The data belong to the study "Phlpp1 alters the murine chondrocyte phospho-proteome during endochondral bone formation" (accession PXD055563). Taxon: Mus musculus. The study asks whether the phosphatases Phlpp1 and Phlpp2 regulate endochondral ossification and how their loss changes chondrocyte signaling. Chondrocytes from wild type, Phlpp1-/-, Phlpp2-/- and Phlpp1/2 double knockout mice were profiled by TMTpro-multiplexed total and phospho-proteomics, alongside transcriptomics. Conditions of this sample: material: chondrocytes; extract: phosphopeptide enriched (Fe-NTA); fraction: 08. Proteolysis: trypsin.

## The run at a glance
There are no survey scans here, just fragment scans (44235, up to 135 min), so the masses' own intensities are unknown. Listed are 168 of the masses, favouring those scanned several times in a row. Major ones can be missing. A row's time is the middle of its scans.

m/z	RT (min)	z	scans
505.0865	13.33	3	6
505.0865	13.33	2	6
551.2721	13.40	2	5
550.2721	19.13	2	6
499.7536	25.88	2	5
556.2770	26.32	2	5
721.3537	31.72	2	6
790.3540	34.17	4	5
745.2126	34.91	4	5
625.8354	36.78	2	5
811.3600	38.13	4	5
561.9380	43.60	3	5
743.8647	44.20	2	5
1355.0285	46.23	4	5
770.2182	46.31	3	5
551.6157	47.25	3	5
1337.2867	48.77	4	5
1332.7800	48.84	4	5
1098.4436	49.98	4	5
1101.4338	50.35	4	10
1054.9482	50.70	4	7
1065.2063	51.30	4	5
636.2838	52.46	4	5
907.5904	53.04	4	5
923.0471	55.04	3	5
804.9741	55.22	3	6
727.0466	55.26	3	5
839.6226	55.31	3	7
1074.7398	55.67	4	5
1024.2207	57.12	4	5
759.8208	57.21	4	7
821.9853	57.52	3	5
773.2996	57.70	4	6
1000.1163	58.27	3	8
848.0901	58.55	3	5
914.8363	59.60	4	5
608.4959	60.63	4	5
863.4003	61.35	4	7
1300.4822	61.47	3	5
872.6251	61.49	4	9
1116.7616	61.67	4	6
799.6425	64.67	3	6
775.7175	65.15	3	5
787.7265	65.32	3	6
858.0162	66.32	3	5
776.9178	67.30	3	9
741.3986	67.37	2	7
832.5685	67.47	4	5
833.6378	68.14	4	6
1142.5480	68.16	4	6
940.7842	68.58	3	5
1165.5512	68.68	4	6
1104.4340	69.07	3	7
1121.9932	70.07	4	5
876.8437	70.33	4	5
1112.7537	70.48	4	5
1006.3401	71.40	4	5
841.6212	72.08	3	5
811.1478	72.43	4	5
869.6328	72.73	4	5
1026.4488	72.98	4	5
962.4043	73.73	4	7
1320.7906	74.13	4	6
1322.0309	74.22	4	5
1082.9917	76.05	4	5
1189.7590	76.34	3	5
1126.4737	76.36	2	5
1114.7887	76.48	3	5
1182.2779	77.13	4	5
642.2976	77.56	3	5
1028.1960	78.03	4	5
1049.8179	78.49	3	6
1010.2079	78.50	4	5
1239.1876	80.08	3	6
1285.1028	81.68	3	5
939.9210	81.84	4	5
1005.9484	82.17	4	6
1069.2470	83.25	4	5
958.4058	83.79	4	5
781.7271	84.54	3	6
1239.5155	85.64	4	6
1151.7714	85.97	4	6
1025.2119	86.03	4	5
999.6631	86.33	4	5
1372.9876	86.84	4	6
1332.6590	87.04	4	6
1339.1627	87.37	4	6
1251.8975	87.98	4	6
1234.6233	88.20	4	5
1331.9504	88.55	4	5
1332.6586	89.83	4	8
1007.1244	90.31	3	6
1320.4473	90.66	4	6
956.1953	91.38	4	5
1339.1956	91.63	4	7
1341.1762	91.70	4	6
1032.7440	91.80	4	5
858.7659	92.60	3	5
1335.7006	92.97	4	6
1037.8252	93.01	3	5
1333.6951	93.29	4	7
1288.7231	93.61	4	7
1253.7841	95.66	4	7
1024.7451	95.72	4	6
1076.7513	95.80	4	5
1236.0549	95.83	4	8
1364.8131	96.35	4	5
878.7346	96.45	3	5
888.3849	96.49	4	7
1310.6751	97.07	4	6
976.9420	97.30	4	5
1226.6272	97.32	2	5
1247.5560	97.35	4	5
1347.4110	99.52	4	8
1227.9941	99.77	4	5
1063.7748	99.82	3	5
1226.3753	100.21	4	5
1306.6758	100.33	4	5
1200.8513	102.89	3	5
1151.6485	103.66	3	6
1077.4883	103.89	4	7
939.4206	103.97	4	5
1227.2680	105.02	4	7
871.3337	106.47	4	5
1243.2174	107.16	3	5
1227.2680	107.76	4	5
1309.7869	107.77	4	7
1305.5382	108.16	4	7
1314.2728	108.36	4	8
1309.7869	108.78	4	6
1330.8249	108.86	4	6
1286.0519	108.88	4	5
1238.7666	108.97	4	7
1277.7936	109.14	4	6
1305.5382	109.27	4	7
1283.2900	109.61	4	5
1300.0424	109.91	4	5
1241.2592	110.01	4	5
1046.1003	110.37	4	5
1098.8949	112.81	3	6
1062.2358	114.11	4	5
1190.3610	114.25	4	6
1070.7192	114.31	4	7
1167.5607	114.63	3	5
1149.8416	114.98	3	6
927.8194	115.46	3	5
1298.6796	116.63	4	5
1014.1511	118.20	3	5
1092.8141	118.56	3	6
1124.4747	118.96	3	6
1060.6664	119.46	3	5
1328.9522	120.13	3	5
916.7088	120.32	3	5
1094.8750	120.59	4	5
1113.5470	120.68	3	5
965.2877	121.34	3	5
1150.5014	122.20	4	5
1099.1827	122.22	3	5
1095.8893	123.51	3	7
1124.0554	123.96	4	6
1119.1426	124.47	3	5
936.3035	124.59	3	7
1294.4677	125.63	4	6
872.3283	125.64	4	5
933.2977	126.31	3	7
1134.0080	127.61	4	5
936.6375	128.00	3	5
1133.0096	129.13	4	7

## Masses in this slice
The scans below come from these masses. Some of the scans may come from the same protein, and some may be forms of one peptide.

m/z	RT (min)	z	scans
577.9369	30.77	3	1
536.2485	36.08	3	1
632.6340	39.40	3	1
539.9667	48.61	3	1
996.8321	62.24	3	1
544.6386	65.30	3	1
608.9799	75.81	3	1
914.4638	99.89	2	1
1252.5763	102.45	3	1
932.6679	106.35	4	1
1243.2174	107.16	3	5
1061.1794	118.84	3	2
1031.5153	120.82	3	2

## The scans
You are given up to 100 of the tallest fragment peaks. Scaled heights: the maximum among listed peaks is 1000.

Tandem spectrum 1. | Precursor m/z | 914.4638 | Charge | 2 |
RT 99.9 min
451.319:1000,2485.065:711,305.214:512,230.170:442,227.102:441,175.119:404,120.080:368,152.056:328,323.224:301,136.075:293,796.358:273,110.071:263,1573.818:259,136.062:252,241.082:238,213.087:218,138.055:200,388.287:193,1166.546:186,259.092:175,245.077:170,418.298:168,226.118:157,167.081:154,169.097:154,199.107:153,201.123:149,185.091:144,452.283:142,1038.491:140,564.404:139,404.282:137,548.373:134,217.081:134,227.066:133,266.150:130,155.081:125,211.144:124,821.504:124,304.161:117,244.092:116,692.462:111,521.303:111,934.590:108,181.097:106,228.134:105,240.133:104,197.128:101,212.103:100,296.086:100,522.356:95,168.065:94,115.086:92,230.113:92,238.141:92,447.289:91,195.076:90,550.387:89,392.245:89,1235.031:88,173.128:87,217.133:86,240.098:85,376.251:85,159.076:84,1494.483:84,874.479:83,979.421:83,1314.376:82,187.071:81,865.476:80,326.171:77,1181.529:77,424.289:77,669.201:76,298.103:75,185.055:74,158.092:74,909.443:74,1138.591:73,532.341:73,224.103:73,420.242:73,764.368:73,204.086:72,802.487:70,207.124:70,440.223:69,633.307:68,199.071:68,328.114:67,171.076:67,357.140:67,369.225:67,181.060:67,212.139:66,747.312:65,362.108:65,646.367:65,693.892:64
Peak assignments: 451.319 [y1 +K(+304.21)]; 564.404 [y2 +L]; 692.462 [y3 +Q]; 821.504 [y4 +E]; 934.590 [y5 +I]; 452.283 [b1 +(+304.21)-F]; 521.303 [b2-H3PO4]; 796.358 [b4-H3PO4]; 909.443 [b5-H3PO4]; 1038.491 [b6-H3PO4]; 1166.546 [b7-H3PO4]; 424.289 [a1]; 865.476 [p-H3PO4++]; 120.080 [imm(F)]; 305.214 [cleaved tag]
Rank 1: (+304.21)-FS(+79.97)C(+57.02)DIEQLK(+304.21) [99%]
Source protein: SPATS2-like protein (Spats2l, Q91WJ7)

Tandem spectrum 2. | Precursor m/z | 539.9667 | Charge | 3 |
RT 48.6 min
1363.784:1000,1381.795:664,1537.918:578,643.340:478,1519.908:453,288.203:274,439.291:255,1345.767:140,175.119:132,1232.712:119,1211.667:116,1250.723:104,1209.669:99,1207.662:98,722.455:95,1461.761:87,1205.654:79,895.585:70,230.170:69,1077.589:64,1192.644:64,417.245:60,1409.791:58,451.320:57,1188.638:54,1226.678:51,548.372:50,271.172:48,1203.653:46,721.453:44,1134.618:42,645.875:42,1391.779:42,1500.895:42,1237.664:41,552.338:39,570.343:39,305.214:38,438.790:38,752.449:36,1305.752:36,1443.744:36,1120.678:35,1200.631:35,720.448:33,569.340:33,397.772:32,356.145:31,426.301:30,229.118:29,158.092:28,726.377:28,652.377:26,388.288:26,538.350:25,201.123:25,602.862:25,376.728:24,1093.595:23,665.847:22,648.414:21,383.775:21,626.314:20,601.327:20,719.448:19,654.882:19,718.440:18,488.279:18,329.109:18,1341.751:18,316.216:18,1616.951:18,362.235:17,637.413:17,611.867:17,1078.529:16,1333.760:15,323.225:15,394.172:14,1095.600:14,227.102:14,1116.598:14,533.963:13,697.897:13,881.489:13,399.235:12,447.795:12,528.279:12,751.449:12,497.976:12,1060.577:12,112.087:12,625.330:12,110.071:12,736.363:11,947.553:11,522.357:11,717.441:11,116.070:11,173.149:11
Peak assignments: 175.119 [y1 +R]; 288.203 [y2 +I]; 417.245 [y3 +E]; 643.340 [y5 +PE]; 362.235 [b1 +(+304.21)-G]; 397.772 [b2++ +K(+304.21)]; 488.279 [b3++ +T(+79.97)]; 601.327 [b5++ +PE]; 665.847 [b6++ +E]; 158.092 [y1-NH3]; 399.235 [y3-H2O]; 528.279 [y4-H2O]; 625.330 [y5-H2O]; 626.314 [y5-NH3]; 726.377 [y6-H3PO4]; 439.291 [b3-H3PO4++]; 552.338 [b5-H3PO4++]; 1232.712 [b6-H3PO4]; 947.553 [a3]; 533.963 [p-H2O+++]; 356.145 [int PEE]; 112.087 [imm(R-NH3)]; 305.214 [cleaved tag]
Rank 1: (+304.21)-GK(+304.21)T(+79.97)PEEIR [99%]
Source protein: S-phase kinase-associated protein 1 (Skp1, Q9WTX5)

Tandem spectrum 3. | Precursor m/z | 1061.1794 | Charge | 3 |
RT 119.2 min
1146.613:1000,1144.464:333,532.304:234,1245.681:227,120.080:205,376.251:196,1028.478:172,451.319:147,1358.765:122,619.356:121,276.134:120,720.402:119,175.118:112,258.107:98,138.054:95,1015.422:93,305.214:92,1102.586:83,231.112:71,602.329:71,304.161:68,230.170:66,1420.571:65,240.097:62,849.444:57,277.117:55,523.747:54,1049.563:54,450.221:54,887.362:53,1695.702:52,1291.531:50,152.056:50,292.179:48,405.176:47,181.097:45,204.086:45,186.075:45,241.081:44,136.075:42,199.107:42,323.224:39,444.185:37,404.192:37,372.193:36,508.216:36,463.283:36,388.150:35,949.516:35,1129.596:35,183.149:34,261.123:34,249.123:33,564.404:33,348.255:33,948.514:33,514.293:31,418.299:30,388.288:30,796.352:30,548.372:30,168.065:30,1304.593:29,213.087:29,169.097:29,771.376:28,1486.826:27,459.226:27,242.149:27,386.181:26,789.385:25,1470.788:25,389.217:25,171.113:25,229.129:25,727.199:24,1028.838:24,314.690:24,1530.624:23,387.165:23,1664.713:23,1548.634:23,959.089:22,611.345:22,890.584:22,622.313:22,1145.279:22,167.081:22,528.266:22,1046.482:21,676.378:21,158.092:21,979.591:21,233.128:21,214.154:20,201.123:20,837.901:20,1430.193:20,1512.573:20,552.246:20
Peak assignments: 175.118 [y1 +R]; 619.356 [y5]; 720.402 [y6 +T]; 849.444 [y7 +E]; 948.514 [y8 +V]; 1049.563 [y9 +T]; 1146.613 [y10 +P]; 1245.681 [y11 +V]; 1358.765 [y12 +I]; 1486.826 [y13 +Q]; 376.251 [b1 +(+304.21)-A]; 463.283 [b2 +S]; 887.362 [b5 +S(+79.97)PC(+57.02)]; 1015.422 [b6 +Q]; 1144.464 [b7 +E]; 1291.531 [b8 +F]; 1420.571 [b9 +E]; 1548.634 [b10 +Q]; 1695.702 [b11 +F]; 158.092 [y1-NH3]; 229.129 [y2-NH3]; 602.329 [y5-NH3]; 1129.596 [y10-NH3]; 532.304 [b3-H3PO4]; 789.385 [b5-H3PO4]; 1046.482 [b7-H3PO4]; 1530.624 [b10-H2O]; 348.255 [a1]; 171.113 [int PT-CO]; 181.097 [int PT-H2O]; 199.107 [int PT]; 201.123 [int TV]; 214.154 [int QI-CO]; 233.128 [int PY-CO]; 240.097 [int QE-H2O]; 242.149 [int QI]; 249.123 [int EF-CO]; 258.107 [int QE]; 261.123 [int PY]; 276.134 [int QF]; 277.117 [int EF]; 387.165 [int QEF-H2O]; 389.217 [int FQI]; 404.192 [int QFQ]; 405.176 [int QEF]; 528.266 [int PTVET]; 552.246 [int FEQF]; 120.080 [imm(F)]; 136.075 [imm(Y)]; 305.214 [cleaved tag]; 949.516 [y8 13C]
Rank 1: (+304.21)-ASS(+79.97)PC(+57.02)QEFEQFQIVPTVETPYLAR [98%]
Source protein: Kinesin-like protein KIF1B (Kif1b, Q60575)

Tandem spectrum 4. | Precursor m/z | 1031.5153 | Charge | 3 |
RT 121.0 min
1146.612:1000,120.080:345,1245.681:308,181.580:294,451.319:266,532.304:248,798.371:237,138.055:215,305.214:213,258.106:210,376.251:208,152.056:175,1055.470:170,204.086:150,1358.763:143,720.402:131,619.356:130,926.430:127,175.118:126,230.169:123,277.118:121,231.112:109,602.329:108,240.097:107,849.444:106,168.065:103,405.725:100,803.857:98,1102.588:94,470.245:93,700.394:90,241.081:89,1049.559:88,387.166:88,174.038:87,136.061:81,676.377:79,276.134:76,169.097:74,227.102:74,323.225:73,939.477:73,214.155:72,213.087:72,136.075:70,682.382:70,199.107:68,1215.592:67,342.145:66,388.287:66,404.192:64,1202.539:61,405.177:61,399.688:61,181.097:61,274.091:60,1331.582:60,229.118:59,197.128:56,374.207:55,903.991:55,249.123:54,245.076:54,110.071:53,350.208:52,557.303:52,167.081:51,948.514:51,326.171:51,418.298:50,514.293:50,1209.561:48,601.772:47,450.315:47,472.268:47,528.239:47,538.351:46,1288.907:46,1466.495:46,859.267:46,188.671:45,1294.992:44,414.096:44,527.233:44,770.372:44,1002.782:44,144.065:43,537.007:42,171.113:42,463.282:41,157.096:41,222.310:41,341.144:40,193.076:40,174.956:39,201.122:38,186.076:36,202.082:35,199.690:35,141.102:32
Relative to scan 3, this peptide measures about 88.99 Da lighter. The peaks in common include that scan's y5, y6, y7, y8, y9, y10, y11 and y12. Moved by the same mass: that scan's b7 to 1055.470, b8 to 1202.539, b9 to 1331.582.
Peak assignments: 175.118 [y1 +R]; 619.356 [y5]; 720.402 [y6 +T]; 849.444 [y7 +E]; 948.514 [y8 +V]; 1049.559 [y9 +T]; 1146.612 [y10 +P]; 1245.681 [y11 +V]; 1358.763 [y12 +I]; 376.251 [b1 +(+304.21)-A]; 463.282 [b2 +S]; 1055.470 [b7]; 1202.539 [b8 +F]; 1331.582 [b9 +E]; 602.329 [y5-NH3]; 532.304 [b3-H2O]; 374.207 [int PYL]; 387.166 [int QEF-H2O]; 404.192 [int QFQ]; 405.177 [int QEF]; 120.080 [imm(F)]; 136.075 [imm(Y)]; 305.214 [cleaved tag]
Rank 1: (+304.21)-ASSPC(+47.98)QEFEQFQIVPTVETPYLAR [90%]
Source protein: Kinesin-like protein KIF1B (Kif1b, Q60575)

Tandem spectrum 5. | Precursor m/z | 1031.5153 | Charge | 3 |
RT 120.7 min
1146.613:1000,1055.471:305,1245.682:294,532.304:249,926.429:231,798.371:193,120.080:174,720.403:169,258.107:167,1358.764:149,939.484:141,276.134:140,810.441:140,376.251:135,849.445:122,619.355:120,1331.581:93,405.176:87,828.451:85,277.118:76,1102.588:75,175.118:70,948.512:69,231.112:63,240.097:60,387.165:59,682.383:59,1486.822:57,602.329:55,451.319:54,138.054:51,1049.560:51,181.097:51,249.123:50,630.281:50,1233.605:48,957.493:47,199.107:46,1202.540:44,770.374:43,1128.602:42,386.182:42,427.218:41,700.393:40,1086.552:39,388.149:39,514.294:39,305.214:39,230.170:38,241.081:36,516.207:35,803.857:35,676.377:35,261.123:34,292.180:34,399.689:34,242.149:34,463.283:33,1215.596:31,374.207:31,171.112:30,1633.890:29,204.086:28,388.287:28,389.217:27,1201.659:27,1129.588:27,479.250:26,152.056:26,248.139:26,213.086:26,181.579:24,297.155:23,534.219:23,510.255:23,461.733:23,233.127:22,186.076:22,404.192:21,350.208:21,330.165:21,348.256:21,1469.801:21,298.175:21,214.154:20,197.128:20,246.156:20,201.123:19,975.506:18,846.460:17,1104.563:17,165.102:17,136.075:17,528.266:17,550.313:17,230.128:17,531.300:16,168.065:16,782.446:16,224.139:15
Same precursor as scan 4 and at about the same time. Recurring here: that scan's y5, y6, y7, y8, y9, y10, y11 and y12.
Peak assignments: 175.118 [y1 +R]; 246.156 [y2 +A]; 619.355 [y5 +PYL]; 720.403 [y6 +T]; 849.445 [y7 +E]; 948.512 [y8 +V]; 1049.560 [y9 +T]; 1146.613 [y10 +P]; 1245.682 [y11 +V]; 1358.764 [y12 +I]; 1486.822 [y13 +Q]; 1633.890 [y14 +F]; 376.251 [b1 +(+304.21)-A]; 463.283 [b2 +S]; 550.313 [b3 +S]; 1055.471 [b7]; 1202.540 [b8 +F]; 1331.581 [b9 +E]; 602.329 [y5-NH3]; 1128.602 [y10-H2O]; 1129.588 [y10-NH3]; 1469.801 [y13-NH3]; 532.304 [b3-H2O]; 348.256 [a1]; 171.112 [int PT-CO]; 181.097 [int PT-H2O]; 197.128 [int VP]; 199.107 [int PT]; 201.123 [int TV]; 214.154 [int QI-CO]; 233.127 [int PY-CO]; 240.097 [int QE-H2O]; 242.149 [int QI]; 248.139 [int QF-CO]; 249.123 [int EF-CO]; 258.107 [int QE]; 261.123 [int PY]; 276.134 [int QF]; 277.118 [int EF]; 298.175 [int VPT]; 330.165 [int TVE]; 374.207 [int PYL]; 387.165 [int QEF-H2O]; 389.217 [int FQI]; 404.192 [int QFQ]; 405.176 [int QEF]; 427.218 [int PTVE]; 528.266 [int PTVET]; 534.219 [int QEFE]; 120.080 [imm(F)]; 136.075 [imm(Y)]; 305.214 [cleaved tag]
Rank 1: (+304.21)-ASSPC(+47.98)QEFEQFQIVPTVETPYLAR [90%]
Source protein: Kinesin-like protein KIF1B (Kif1b, Q60575)

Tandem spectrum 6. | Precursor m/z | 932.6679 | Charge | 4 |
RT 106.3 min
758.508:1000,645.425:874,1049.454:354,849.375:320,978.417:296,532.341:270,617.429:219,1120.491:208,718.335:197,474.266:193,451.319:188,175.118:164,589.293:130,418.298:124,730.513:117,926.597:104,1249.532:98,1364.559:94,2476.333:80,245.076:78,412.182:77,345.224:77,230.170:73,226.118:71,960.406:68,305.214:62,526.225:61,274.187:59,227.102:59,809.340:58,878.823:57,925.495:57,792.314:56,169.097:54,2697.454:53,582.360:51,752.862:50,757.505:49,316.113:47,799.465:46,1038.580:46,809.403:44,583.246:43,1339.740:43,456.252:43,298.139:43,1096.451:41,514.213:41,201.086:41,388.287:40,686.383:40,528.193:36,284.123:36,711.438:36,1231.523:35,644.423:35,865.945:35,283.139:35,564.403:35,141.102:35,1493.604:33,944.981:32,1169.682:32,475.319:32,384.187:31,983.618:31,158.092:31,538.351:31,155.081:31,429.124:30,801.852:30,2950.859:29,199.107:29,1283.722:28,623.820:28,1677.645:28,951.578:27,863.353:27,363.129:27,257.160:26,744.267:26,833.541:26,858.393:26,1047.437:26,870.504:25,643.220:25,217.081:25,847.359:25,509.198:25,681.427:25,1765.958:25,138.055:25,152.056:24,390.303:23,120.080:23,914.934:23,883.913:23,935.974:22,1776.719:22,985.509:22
Peak assignments: 175.118 [y1 +R]; 274.187 [y2 +V]; 345.224 [y3 +A]; 474.266 [y4 +E]; 589.293 [y5 +D]; 718.335 [y6 +E]; 849.375 [y7 +M]; 978.417 [y8 +E]; 1049.454 [y9 +A]; 1120.491 [y10 +A]; 1249.532 [y11 +E]; 1364.559 [y12 +D]; 1493.604 [y13 +E]; 418.298 [b1 +(+304.21)-L]; 475.319 [b2 +G]; 532.341 [b3 +G]; 645.425 [b4 +L]; 758.508 [b5 +L]; 926.597 [b7 +PA]; 983.618 [b8 +G]; 1169.682 [b10 +GE]; 1283.722 [b11 +N]; 158.092 [y1-NH3]; 257.160 [y2-NH3]; 456.252 [y4-H2O]; 960.406 [y8-H2O]; 1231.523 [y11-H2O]; 1677.645 [y15-H3PO4]; 1776.719 [y16-H3PO4]; 390.303 [a1]; 617.429 [a4]; 730.513 [a5]; 141.102 [int PA-CO]; 155.081 [int GP]; 169.097 [int PA]; 199.107 [int PE-CO]; 201.086 [int EA]; 217.081 [int TD]; 226.118 [int PAG]; 227.102 [int PE]; 245.076 [int DE]; 283.139 [int PAGG]; 284.123 [int GPE]; 298.139 [int PEA]; 316.113 [int DEA]; 412.182 [int PAGGE]; 514.213 [int PEATD]; 526.225 [int PAGGEN]; 305.214 [cleaved tag]
Rank 1: (+304.21)-LGGLLPAGGENGPEATDVS(+79.97)DEDEAAEMEDEAVR [90%]; else (+304.21)-LGGLLPAGGENGPEAT(+79.97)DVSDEDEAAEMEDEAVR [5%]
Source protein: 1-phosphatidylinositol 4,5-bisphosphate phosphodiesterase delta-1 (Plcd1, Q8R3B1)

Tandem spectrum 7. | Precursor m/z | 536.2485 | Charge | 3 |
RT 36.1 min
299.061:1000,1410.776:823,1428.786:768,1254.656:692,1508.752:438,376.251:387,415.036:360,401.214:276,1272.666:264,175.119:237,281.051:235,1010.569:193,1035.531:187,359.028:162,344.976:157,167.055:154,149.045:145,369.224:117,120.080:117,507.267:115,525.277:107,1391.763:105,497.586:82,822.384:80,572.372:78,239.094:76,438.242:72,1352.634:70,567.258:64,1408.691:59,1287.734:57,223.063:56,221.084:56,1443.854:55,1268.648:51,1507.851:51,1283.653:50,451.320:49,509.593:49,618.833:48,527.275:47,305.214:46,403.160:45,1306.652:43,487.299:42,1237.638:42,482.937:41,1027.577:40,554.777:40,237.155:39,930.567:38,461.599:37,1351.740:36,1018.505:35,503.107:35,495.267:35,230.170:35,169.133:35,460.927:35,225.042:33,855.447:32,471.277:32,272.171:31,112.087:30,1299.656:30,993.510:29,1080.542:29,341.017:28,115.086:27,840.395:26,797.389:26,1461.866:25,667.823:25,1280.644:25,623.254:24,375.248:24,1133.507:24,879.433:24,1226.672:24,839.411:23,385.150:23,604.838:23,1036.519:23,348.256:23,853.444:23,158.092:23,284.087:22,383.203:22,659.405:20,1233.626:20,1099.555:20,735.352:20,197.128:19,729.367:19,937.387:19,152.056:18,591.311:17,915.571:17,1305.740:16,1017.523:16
Peak assignments: 175.119 [y1 +R]; 401.214 [y3 +PE]; 376.251 [b1 +(+304.21)-A]; 572.372 [b3 +PV]; 659.405 [b4 +S]; 158.092 [y1-NH3]; 383.203 [y3-H2O]; 937.387 [y8-H3PO4]; 1133.507 [y10-H3PO4]; 567.258 [y10-H3PO4++]; 471.277 [b7-H3PO4++]; 554.777 [b8-H3PO4++]; 667.823 [b10-H3PO4++]; 348.256 [a1]; 112.087 [imm(R-NH3)]; 305.214 [cleaved tag]
Rank 1: (+304.21)-APVSGS(+79.97)RS(+79.97)PER [80%]; else (+304.21)-APVS(+79.97)GSRS(+79.97)PER [10%]
Source protein: NF-kappa-B-activating protein (Nkap, Q9D0F4)

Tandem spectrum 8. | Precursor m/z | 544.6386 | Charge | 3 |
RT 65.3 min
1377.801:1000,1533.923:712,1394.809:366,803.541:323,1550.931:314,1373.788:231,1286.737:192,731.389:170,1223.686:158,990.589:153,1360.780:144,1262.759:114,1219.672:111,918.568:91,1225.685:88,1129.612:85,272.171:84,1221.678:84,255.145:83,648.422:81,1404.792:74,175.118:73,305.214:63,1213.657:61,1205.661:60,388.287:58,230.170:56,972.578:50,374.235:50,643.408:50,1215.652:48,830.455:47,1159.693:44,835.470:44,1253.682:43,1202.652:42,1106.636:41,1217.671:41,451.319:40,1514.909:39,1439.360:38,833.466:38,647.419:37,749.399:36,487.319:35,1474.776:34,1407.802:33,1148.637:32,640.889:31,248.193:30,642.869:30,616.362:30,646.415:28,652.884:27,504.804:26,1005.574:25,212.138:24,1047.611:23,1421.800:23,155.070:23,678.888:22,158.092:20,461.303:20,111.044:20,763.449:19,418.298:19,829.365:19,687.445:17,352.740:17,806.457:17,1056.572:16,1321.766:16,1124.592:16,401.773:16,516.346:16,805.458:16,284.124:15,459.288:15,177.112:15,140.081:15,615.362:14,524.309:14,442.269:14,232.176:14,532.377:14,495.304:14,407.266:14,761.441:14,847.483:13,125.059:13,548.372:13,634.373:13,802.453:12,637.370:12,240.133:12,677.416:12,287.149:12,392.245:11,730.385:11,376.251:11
Peak assignments: 175.118 [y1 +R]; 272.171 [y2 +P]; 352.740 [y3++ +K(+304.21)]; 803.541 [y4 +V]; 918.568 [y5 +D]; 1047.611 [y6 +E]; 524.309 [y6++]; 829.365 [b4]; 158.092 [y1-NH3]; 255.145 [y2-NH3]; 687.445 [y3-NH3]; 487.319 [b2-H3PO4]; 616.362 [b3-H3PO4]; 731.389 [b4-H3PO4]; 830.455 [b5-H3PO4]; 1262.759 [b6-H3PO4]; 305.214 [cleaved tag]
Rank 1: (+304.21)-S(+79.97)LEDVK(+304.21)PR [99%]
Source protein: Protein PRRC2C (Prrc2c, Q3TLH4)

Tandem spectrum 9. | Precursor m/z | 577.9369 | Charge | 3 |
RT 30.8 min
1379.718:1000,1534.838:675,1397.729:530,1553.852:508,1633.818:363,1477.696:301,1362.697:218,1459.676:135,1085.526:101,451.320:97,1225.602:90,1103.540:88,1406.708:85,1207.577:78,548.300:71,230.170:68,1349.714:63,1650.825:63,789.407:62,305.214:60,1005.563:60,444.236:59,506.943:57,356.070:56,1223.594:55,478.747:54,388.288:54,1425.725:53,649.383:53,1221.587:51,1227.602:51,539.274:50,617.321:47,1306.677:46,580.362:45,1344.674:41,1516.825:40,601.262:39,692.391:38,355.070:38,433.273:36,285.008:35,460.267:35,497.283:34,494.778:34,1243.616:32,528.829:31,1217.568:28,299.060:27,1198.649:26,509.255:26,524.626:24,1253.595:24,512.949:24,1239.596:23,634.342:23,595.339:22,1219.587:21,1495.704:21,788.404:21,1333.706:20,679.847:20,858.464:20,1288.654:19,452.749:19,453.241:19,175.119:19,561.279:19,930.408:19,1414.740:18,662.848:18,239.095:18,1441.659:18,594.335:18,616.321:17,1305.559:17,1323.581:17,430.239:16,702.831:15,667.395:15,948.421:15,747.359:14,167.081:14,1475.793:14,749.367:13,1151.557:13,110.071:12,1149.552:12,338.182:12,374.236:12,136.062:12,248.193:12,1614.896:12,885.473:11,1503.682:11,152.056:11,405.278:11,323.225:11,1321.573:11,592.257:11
Peak assignments: 451.320 [y1 +K(+304.21)]; 580.362 [y2 +E]; 747.359 [y3 +S(+79.97)]; 509.255 [y5++ +NR]; 433.273 [b1 +(+304.21)-Q]; 548.300 [b2 +D]; 649.383 [y3-H3PO4]; 460.267 [y5-H3PO4++]; 617.321 [b3-H3PO4]; 444.236 [b5-H3PO4++]; 592.257 [b7-H3PO4++]; 405.278 [a1]; 305.214 [cleaved tag]
Rank 1: (+304.21)-QDS(+79.97)NRS(+79.97)EK(+304.21) [90%]
Source protein: Protein PRRC2C (Prrc2c, Q3TLH4)

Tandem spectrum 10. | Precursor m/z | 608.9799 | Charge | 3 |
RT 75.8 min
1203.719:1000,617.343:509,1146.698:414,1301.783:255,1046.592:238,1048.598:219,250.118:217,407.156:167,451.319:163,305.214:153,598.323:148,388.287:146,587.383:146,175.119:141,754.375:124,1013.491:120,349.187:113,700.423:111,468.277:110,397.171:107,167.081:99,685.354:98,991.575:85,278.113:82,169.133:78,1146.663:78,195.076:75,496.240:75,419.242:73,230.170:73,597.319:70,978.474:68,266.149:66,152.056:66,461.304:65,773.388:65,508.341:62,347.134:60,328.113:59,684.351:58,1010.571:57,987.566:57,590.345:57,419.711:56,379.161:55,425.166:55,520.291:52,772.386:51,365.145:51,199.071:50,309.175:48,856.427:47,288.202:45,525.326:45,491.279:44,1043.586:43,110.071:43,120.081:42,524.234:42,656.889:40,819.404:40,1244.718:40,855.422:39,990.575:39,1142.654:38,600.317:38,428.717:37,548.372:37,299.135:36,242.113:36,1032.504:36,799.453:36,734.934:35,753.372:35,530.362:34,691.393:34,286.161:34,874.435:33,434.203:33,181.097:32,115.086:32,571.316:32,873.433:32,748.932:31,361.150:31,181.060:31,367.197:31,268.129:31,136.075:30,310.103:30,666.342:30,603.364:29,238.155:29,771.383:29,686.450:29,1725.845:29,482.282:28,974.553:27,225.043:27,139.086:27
Peak assignments: 175.119 [y1 +R]; 288.202 [y2 +L]; 419.242 [y3 +M]; 520.291 [y4 +T]; 617.343 [y5 +P]; 309.175 [y5++]; 525.326 [y6++ +K(+304.21)]; 1146.698 [y7 +P]; 1203.719 [y8 +G]; 700.423 [y10++ +PV]; 600.317 [y5-NH3]; 734.934 [y11-H3PO4++]; 799.453 [y12-H3PO4++]; 328.113 [b3-H3PO4]; 425.166 [b4-H3PO4]; 524.234 [b5-H3PO4]; 587.383 [int GPK(+304.21)]; 686.450 [int VGPK(+304.21)]; 305.214 [cleaved tag]
Rank 1: (+42.01)-SES(+79.97)PVGPK(+304.21)PTMLR [99%]
Source protein: Tensin-3 (Tns3, Q5SSZ5)

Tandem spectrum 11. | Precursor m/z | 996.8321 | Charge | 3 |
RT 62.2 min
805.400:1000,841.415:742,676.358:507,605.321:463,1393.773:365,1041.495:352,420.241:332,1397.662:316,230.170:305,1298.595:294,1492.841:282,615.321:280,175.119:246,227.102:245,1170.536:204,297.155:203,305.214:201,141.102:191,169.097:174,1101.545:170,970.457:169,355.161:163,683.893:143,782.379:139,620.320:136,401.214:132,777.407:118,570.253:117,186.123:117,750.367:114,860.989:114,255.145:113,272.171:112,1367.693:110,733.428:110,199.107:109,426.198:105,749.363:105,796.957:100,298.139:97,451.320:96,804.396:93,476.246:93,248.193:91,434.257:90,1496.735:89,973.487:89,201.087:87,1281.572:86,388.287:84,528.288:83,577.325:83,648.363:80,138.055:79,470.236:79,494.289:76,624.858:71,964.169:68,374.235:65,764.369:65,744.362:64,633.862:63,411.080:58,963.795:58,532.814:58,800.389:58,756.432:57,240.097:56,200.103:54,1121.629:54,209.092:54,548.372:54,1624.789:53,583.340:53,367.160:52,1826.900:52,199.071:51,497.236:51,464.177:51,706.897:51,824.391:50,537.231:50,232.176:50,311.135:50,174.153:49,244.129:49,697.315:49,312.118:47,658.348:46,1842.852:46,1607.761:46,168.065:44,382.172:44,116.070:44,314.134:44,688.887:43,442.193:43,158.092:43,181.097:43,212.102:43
Peak assignments: 175.119 [y1 +R]; 272.171 [y2 +P]; 528.288 [y5 +GAQ]; 615.321 [y6 +S]; 744.362 [y7 +E]; 841.415 [y8 +P]; 970.457 [y9 +E]; 1041.495 [y10 +A]; 1170.536 [y11 +E]; 1298.595 [y12 +Q]; 1397.662 [y13 +V]; 1496.735 [y14 +V]; 1624.789 [y15 +Q]; 1826.900 [y17 +TT]; 158.092 [y1-NH3]; 255.145 [y2-NH3]; 824.391 [y8-NH3]; 1281.572 [y12-NH3]; 1607.761 [y15-NH3]; 532.814 [b4-H3PO4++]; 583.340 [b5-H3PO4++]; 633.862 [b6-H3PO4++]; 796.957 [b9-H3PO4++]; 860.989 [b10-H3PO4++]; 964.169 [p-H3PO4+++]; 297.155 [int AQP]; 298.139 [int AEP]; 314.134 [int PES]; 442.193 [int PESGA]; 570.253 [int PESGAQ]; 305.214 [cleaved tag]
Rank 1: (+304.21)-S(+79.97)EK(+304.21)ETTQVVQEAEPESGAQPR [99%]
Source protein: Protein PRRC2C (Prrc2c, Q3TLH4)

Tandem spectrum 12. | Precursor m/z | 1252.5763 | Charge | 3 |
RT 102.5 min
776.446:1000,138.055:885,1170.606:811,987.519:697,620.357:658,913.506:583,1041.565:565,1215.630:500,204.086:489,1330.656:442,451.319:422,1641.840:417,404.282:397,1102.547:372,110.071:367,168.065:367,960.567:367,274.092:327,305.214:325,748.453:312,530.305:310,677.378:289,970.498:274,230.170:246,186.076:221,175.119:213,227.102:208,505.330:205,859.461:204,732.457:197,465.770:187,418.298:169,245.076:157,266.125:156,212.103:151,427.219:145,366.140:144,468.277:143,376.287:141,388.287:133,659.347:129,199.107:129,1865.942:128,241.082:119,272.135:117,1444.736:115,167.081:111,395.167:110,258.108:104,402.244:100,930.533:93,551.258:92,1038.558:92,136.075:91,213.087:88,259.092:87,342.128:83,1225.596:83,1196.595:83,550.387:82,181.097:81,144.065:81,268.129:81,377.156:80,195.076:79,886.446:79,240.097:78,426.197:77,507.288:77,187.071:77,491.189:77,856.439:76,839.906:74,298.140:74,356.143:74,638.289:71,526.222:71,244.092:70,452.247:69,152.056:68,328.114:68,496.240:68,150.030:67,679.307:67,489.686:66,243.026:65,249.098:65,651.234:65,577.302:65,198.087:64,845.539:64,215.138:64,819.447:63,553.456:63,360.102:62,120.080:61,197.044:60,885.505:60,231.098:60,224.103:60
Peak assignments: 175.119 [y1 +R]; 402.244 [y3 +LN]; 530.305 [y4 +Q]; 659.347 [y5 +E]; 859.461 [y7 +SI]; 987.519 [y8 +Q]; 1102.547 [y9 +D]; 1215.630 [y10 +I]; 1330.656 [y11 +D]; 1641.840 [y14 +PTL]; 404.282 [b1 +(+304.21)-V]; 505.330 [b2 +T]; 620.357 [b3 +N(+0.98)]; 677.378 [b4 +G]; 776.446 [b5 +V]; 913.506 [b6 +H]; 1041.565 [b7 +Q]; 1170.606 [b8 +E]; 272.135 [y2-NH3]; 970.498 [y8-NH3]; 376.287 [a1]; 748.453 [a5]; 885.505 [a6]; 181.097 [int PT-H2O]; 199.107 [int PT]; 212.103 [int PN]; 215.138 [int TL]; 227.102 [int EP]; 240.097 [int QE-H2O]; 244.092 [int DQ]; 258.108 [int QE]; 266.125 [int HQ]; 377.156 [int HQE-H2O]; 395.167 [int HQE]; 427.219 [int PTLD]; 110.071 [imm(H)]; 305.214 [cleaved tag]
Rank 1: (+304.21)-VTN(+0.98)GVHQEPNT(+79.97)GS(+79.97)SPGSPTLDIDQSIEQLNR [90%]
Source protein: Tensin-3 (Tns3, Q5SSZ5)

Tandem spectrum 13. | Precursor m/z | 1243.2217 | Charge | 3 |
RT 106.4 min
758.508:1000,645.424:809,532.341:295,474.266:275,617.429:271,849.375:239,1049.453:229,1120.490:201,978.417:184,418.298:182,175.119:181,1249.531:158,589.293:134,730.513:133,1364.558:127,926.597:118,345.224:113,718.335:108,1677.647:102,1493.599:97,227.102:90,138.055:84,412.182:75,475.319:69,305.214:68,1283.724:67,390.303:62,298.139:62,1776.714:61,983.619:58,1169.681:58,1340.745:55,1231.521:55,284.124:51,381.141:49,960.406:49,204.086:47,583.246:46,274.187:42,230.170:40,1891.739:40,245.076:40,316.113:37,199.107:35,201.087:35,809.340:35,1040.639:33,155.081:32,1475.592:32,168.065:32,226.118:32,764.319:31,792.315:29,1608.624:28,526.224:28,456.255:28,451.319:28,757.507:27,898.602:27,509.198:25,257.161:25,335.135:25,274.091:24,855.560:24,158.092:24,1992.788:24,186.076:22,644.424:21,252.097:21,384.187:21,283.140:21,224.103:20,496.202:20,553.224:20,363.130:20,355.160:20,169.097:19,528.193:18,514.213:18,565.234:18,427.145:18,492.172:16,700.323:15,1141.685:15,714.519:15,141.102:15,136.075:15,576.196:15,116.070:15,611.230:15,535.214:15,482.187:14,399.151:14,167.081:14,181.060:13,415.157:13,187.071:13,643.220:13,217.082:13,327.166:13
The same neutral mass as scan 6, in a different charge state and at about the same time. The peaks in common include scan 6's y6, y7, y8, y9, y10, y11, y12 and y13.
Peak assignments: 175.119 [y1 +R]; 274.187 [y2 +V]; 345.224 [y3 +A]; 474.266 [y4 +E]; 589.293 [y5 +D]; 718.335 [y6 +E]; 849.375 [y7 +M]; 978.417 [y8 +E]; 1049.453 [y9 +A]; 1120.490 [y10 +A]; 1249.531 [y11 +E]; 1364.558 [y12 +D]; 1493.599 [y13 +E]; 1608.624 [y14 +D]; 418.298 [b1 +(+304.21)-L]; 475.319 [b2 +G]; 532.341 [b3 +G]; 645.424 [b4 +L]; 758.508 [b5 +L]; 855.560 [b6 +P]; 926.597 [b7 +A]; 983.619 [b8 +G]; 1040.639 [b9 +G]; 1169.681 [b10 +E]; 1283.724 [b11 +N]; 1340.745 [b12 +G]; 158.092 [y1-NH3]; 257.161 [y2-NH3]; 456.255 [y4-H2O]; 700.323 [y6-H2O]; 960.406 [y8-H2O]; 1231.521 [y11-H2O]; 1475.592 [y13-H2O]; 1677.647 [y15-H3PO4]; 1776.714 [y16-H3PO4]; 1891.739 [y17-H3PO4]; 1992.788 [y18-H3PO4]; 390.303 [a1]; 617.429 [a4]; 730.513 [a5]; 898.602 [a7]; 1141.685 [a10]; 141.102 [int PA-CO]; 155.081 [int GP]; 169.097 [int PA]; 187.071 [int GE]; 199.107 [int PE-CO]; 201.087 [int EA]; 217.082 [int TD]; 226.118 [int PAG]; 227.102 [int PE]; 245.076 [int DE]; 283.140 [int PAGG]; 284.124 [int GPE]; 298.139 [int PEA]; 316.113 [int DEA]; 355.160 [int GPEA]; 412.182 [int PAGGE]; 514.213 [int PEATD]; 526.224 [int PAGGEN]; 305.214 [cleaved tag]
Rank 1: (+304.21)-LGGLLPAGGENGPEATDVS(+79.97)DEDEAAEMEDEAVR [99%]
Source protein: 1-phosphatidylinositol 4,5-bisphosphate phosphodiesterase delta-1 (Plcd1, Q8R3B1)

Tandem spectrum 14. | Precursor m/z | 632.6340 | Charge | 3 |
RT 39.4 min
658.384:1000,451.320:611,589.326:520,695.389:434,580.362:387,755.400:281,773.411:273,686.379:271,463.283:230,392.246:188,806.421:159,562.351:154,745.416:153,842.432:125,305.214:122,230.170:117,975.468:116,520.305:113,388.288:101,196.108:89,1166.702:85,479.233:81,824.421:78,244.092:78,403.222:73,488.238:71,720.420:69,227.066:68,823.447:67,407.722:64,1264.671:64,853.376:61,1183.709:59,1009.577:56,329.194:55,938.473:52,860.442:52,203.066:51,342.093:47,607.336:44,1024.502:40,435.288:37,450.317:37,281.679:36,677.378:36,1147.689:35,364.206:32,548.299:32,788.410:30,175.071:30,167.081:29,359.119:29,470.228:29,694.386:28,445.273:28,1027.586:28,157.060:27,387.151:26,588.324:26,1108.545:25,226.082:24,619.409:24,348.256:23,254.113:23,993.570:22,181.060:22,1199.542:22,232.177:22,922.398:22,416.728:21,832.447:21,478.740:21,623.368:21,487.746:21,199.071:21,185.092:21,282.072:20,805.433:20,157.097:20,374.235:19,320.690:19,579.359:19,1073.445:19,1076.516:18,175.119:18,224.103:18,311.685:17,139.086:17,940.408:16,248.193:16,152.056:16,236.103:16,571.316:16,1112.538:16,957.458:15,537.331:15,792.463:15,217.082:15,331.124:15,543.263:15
Peak assignments: 451.320 [y1 +K(+304.21)]; 580.362 [y2 +E]; 695.389 [y3 +D]; 823.447 [y4 +Q]; 938.473 [y5 +D]; 1112.538 [y7 +SS]; 392.246 [b1 +(+304.21)-S]; 463.283 [b2 +A]; 520.305 [b3 +G]; 1073.445 [b8]; 562.351 [y2-H2O]; 281.679 [y2-H2O++]; 677.378 [y3-H2O]; 805.433 [y4-H2O]; 806.421 [y4-NH3]; 403.222 [y4-H2O++]; 445.273 [b2-H2O]; 589.326 [b4-H3PO4]; 686.379 [b5-H3PO4]; 773.411 [b6-H3PO4]; 853.376 [b6-H2O]; 860.442 [b7-H3PO4]; 940.408 [b7-H2O]; 975.468 [b8-H3PO4]; 435.288 [a2]; 157.060 [int SS-H2O]; 157.097 [int PS-CO]; 167.081 [int PS-H2O]; 175.071 [int SS]; 185.092 [int PS]; 203.066 [int SD]; 244.092 [int DQ]; 331.124 [int SDQ]; 359.119 [int DQD]; 387.151 [int PSSD]; 305.214 [cleaved tag]
Rank 1: (+304.21)-SAGS(+79.97)PSSDQDEK(+304.21) [95%]
Source protein: Protein PRRC2C (Prrc2c, Q3TLH4)

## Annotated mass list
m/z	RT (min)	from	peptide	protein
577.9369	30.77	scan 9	(+304.21)-QDS(+79.97)NRS(+79.97)EK(+304.21)	Prrc2c
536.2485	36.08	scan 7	(+304.21)-APVSGS(+79.97)RS(+79.97)PER (site uncertain)	Nkap
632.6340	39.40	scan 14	(+304.21)-SAGS(+79.97)PSSDQDEK(+304.21)	Prrc2c
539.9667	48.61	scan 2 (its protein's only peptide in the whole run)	(+304.21)-GK(+304.21)T(+79.97)PEEIR	Skp1 (rests on one peptide)
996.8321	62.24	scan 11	(+304.21)-S(+79.97)EK(+304.21)ETTQVVQEAEPESGAQPR	Prrc2c
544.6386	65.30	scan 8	(+304.21)-S(+79.97)LEDVK(+304.21)PR	Prrc2c
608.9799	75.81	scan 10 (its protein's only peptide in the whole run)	(+42.01)-SES(+79.97)PVGPK(+304.21)PTMLR	Tns3 (rests on one peptide)
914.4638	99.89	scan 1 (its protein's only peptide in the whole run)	(+304.21)-FS(+79.97)C(+57.02)DIEQLK(+304.21)	Spats2l (rests on one peptide)
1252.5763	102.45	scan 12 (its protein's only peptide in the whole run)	(+304.21)-VTN(+0.98)GVHQEPNT(+79.97)GS(+79.97)SPGSPTLDIDQSIEQLNR	Tns3 (rests on one peptide)
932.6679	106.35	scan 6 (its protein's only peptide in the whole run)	(+304.21)-LGGLLPAGGENGPEATDVS(+79.97)DEDEAAEMEDEAVR (site uncertain)	Plcd1 (rests on one peptide)
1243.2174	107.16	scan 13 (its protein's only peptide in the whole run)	(+304.21)-LGGLLPAGGENGPEATDVS(+79.97)DEDEAAEMEDEAVR	Plcd1 (rests on one peptide)
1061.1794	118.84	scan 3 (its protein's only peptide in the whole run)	(+304.21)-ASS(+79.97)PC(+57.02)QEFEQFQIVPTVETPYLAR	Kif1b (rests on one peptide)
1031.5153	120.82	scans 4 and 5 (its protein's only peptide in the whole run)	(+304.21)-ASSPC(+47.98)QEFEQFQIVPTVETPYLAR	Kif1b (rests on one peptide)

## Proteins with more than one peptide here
- Scans 8, 9, 11 and 14: 4 peptides of Protein PRRC2C (Prrc2c, Q3TLH4). These scans cover residues 186-197, 608-633 and 853-860 of its 2846 residues.
- Scans 10 and 12: 2 peptides of Tensin-3 (Tns3, Q5SSZ5). These scans cover residues 674-704 and 892-904 of its 1440 residues.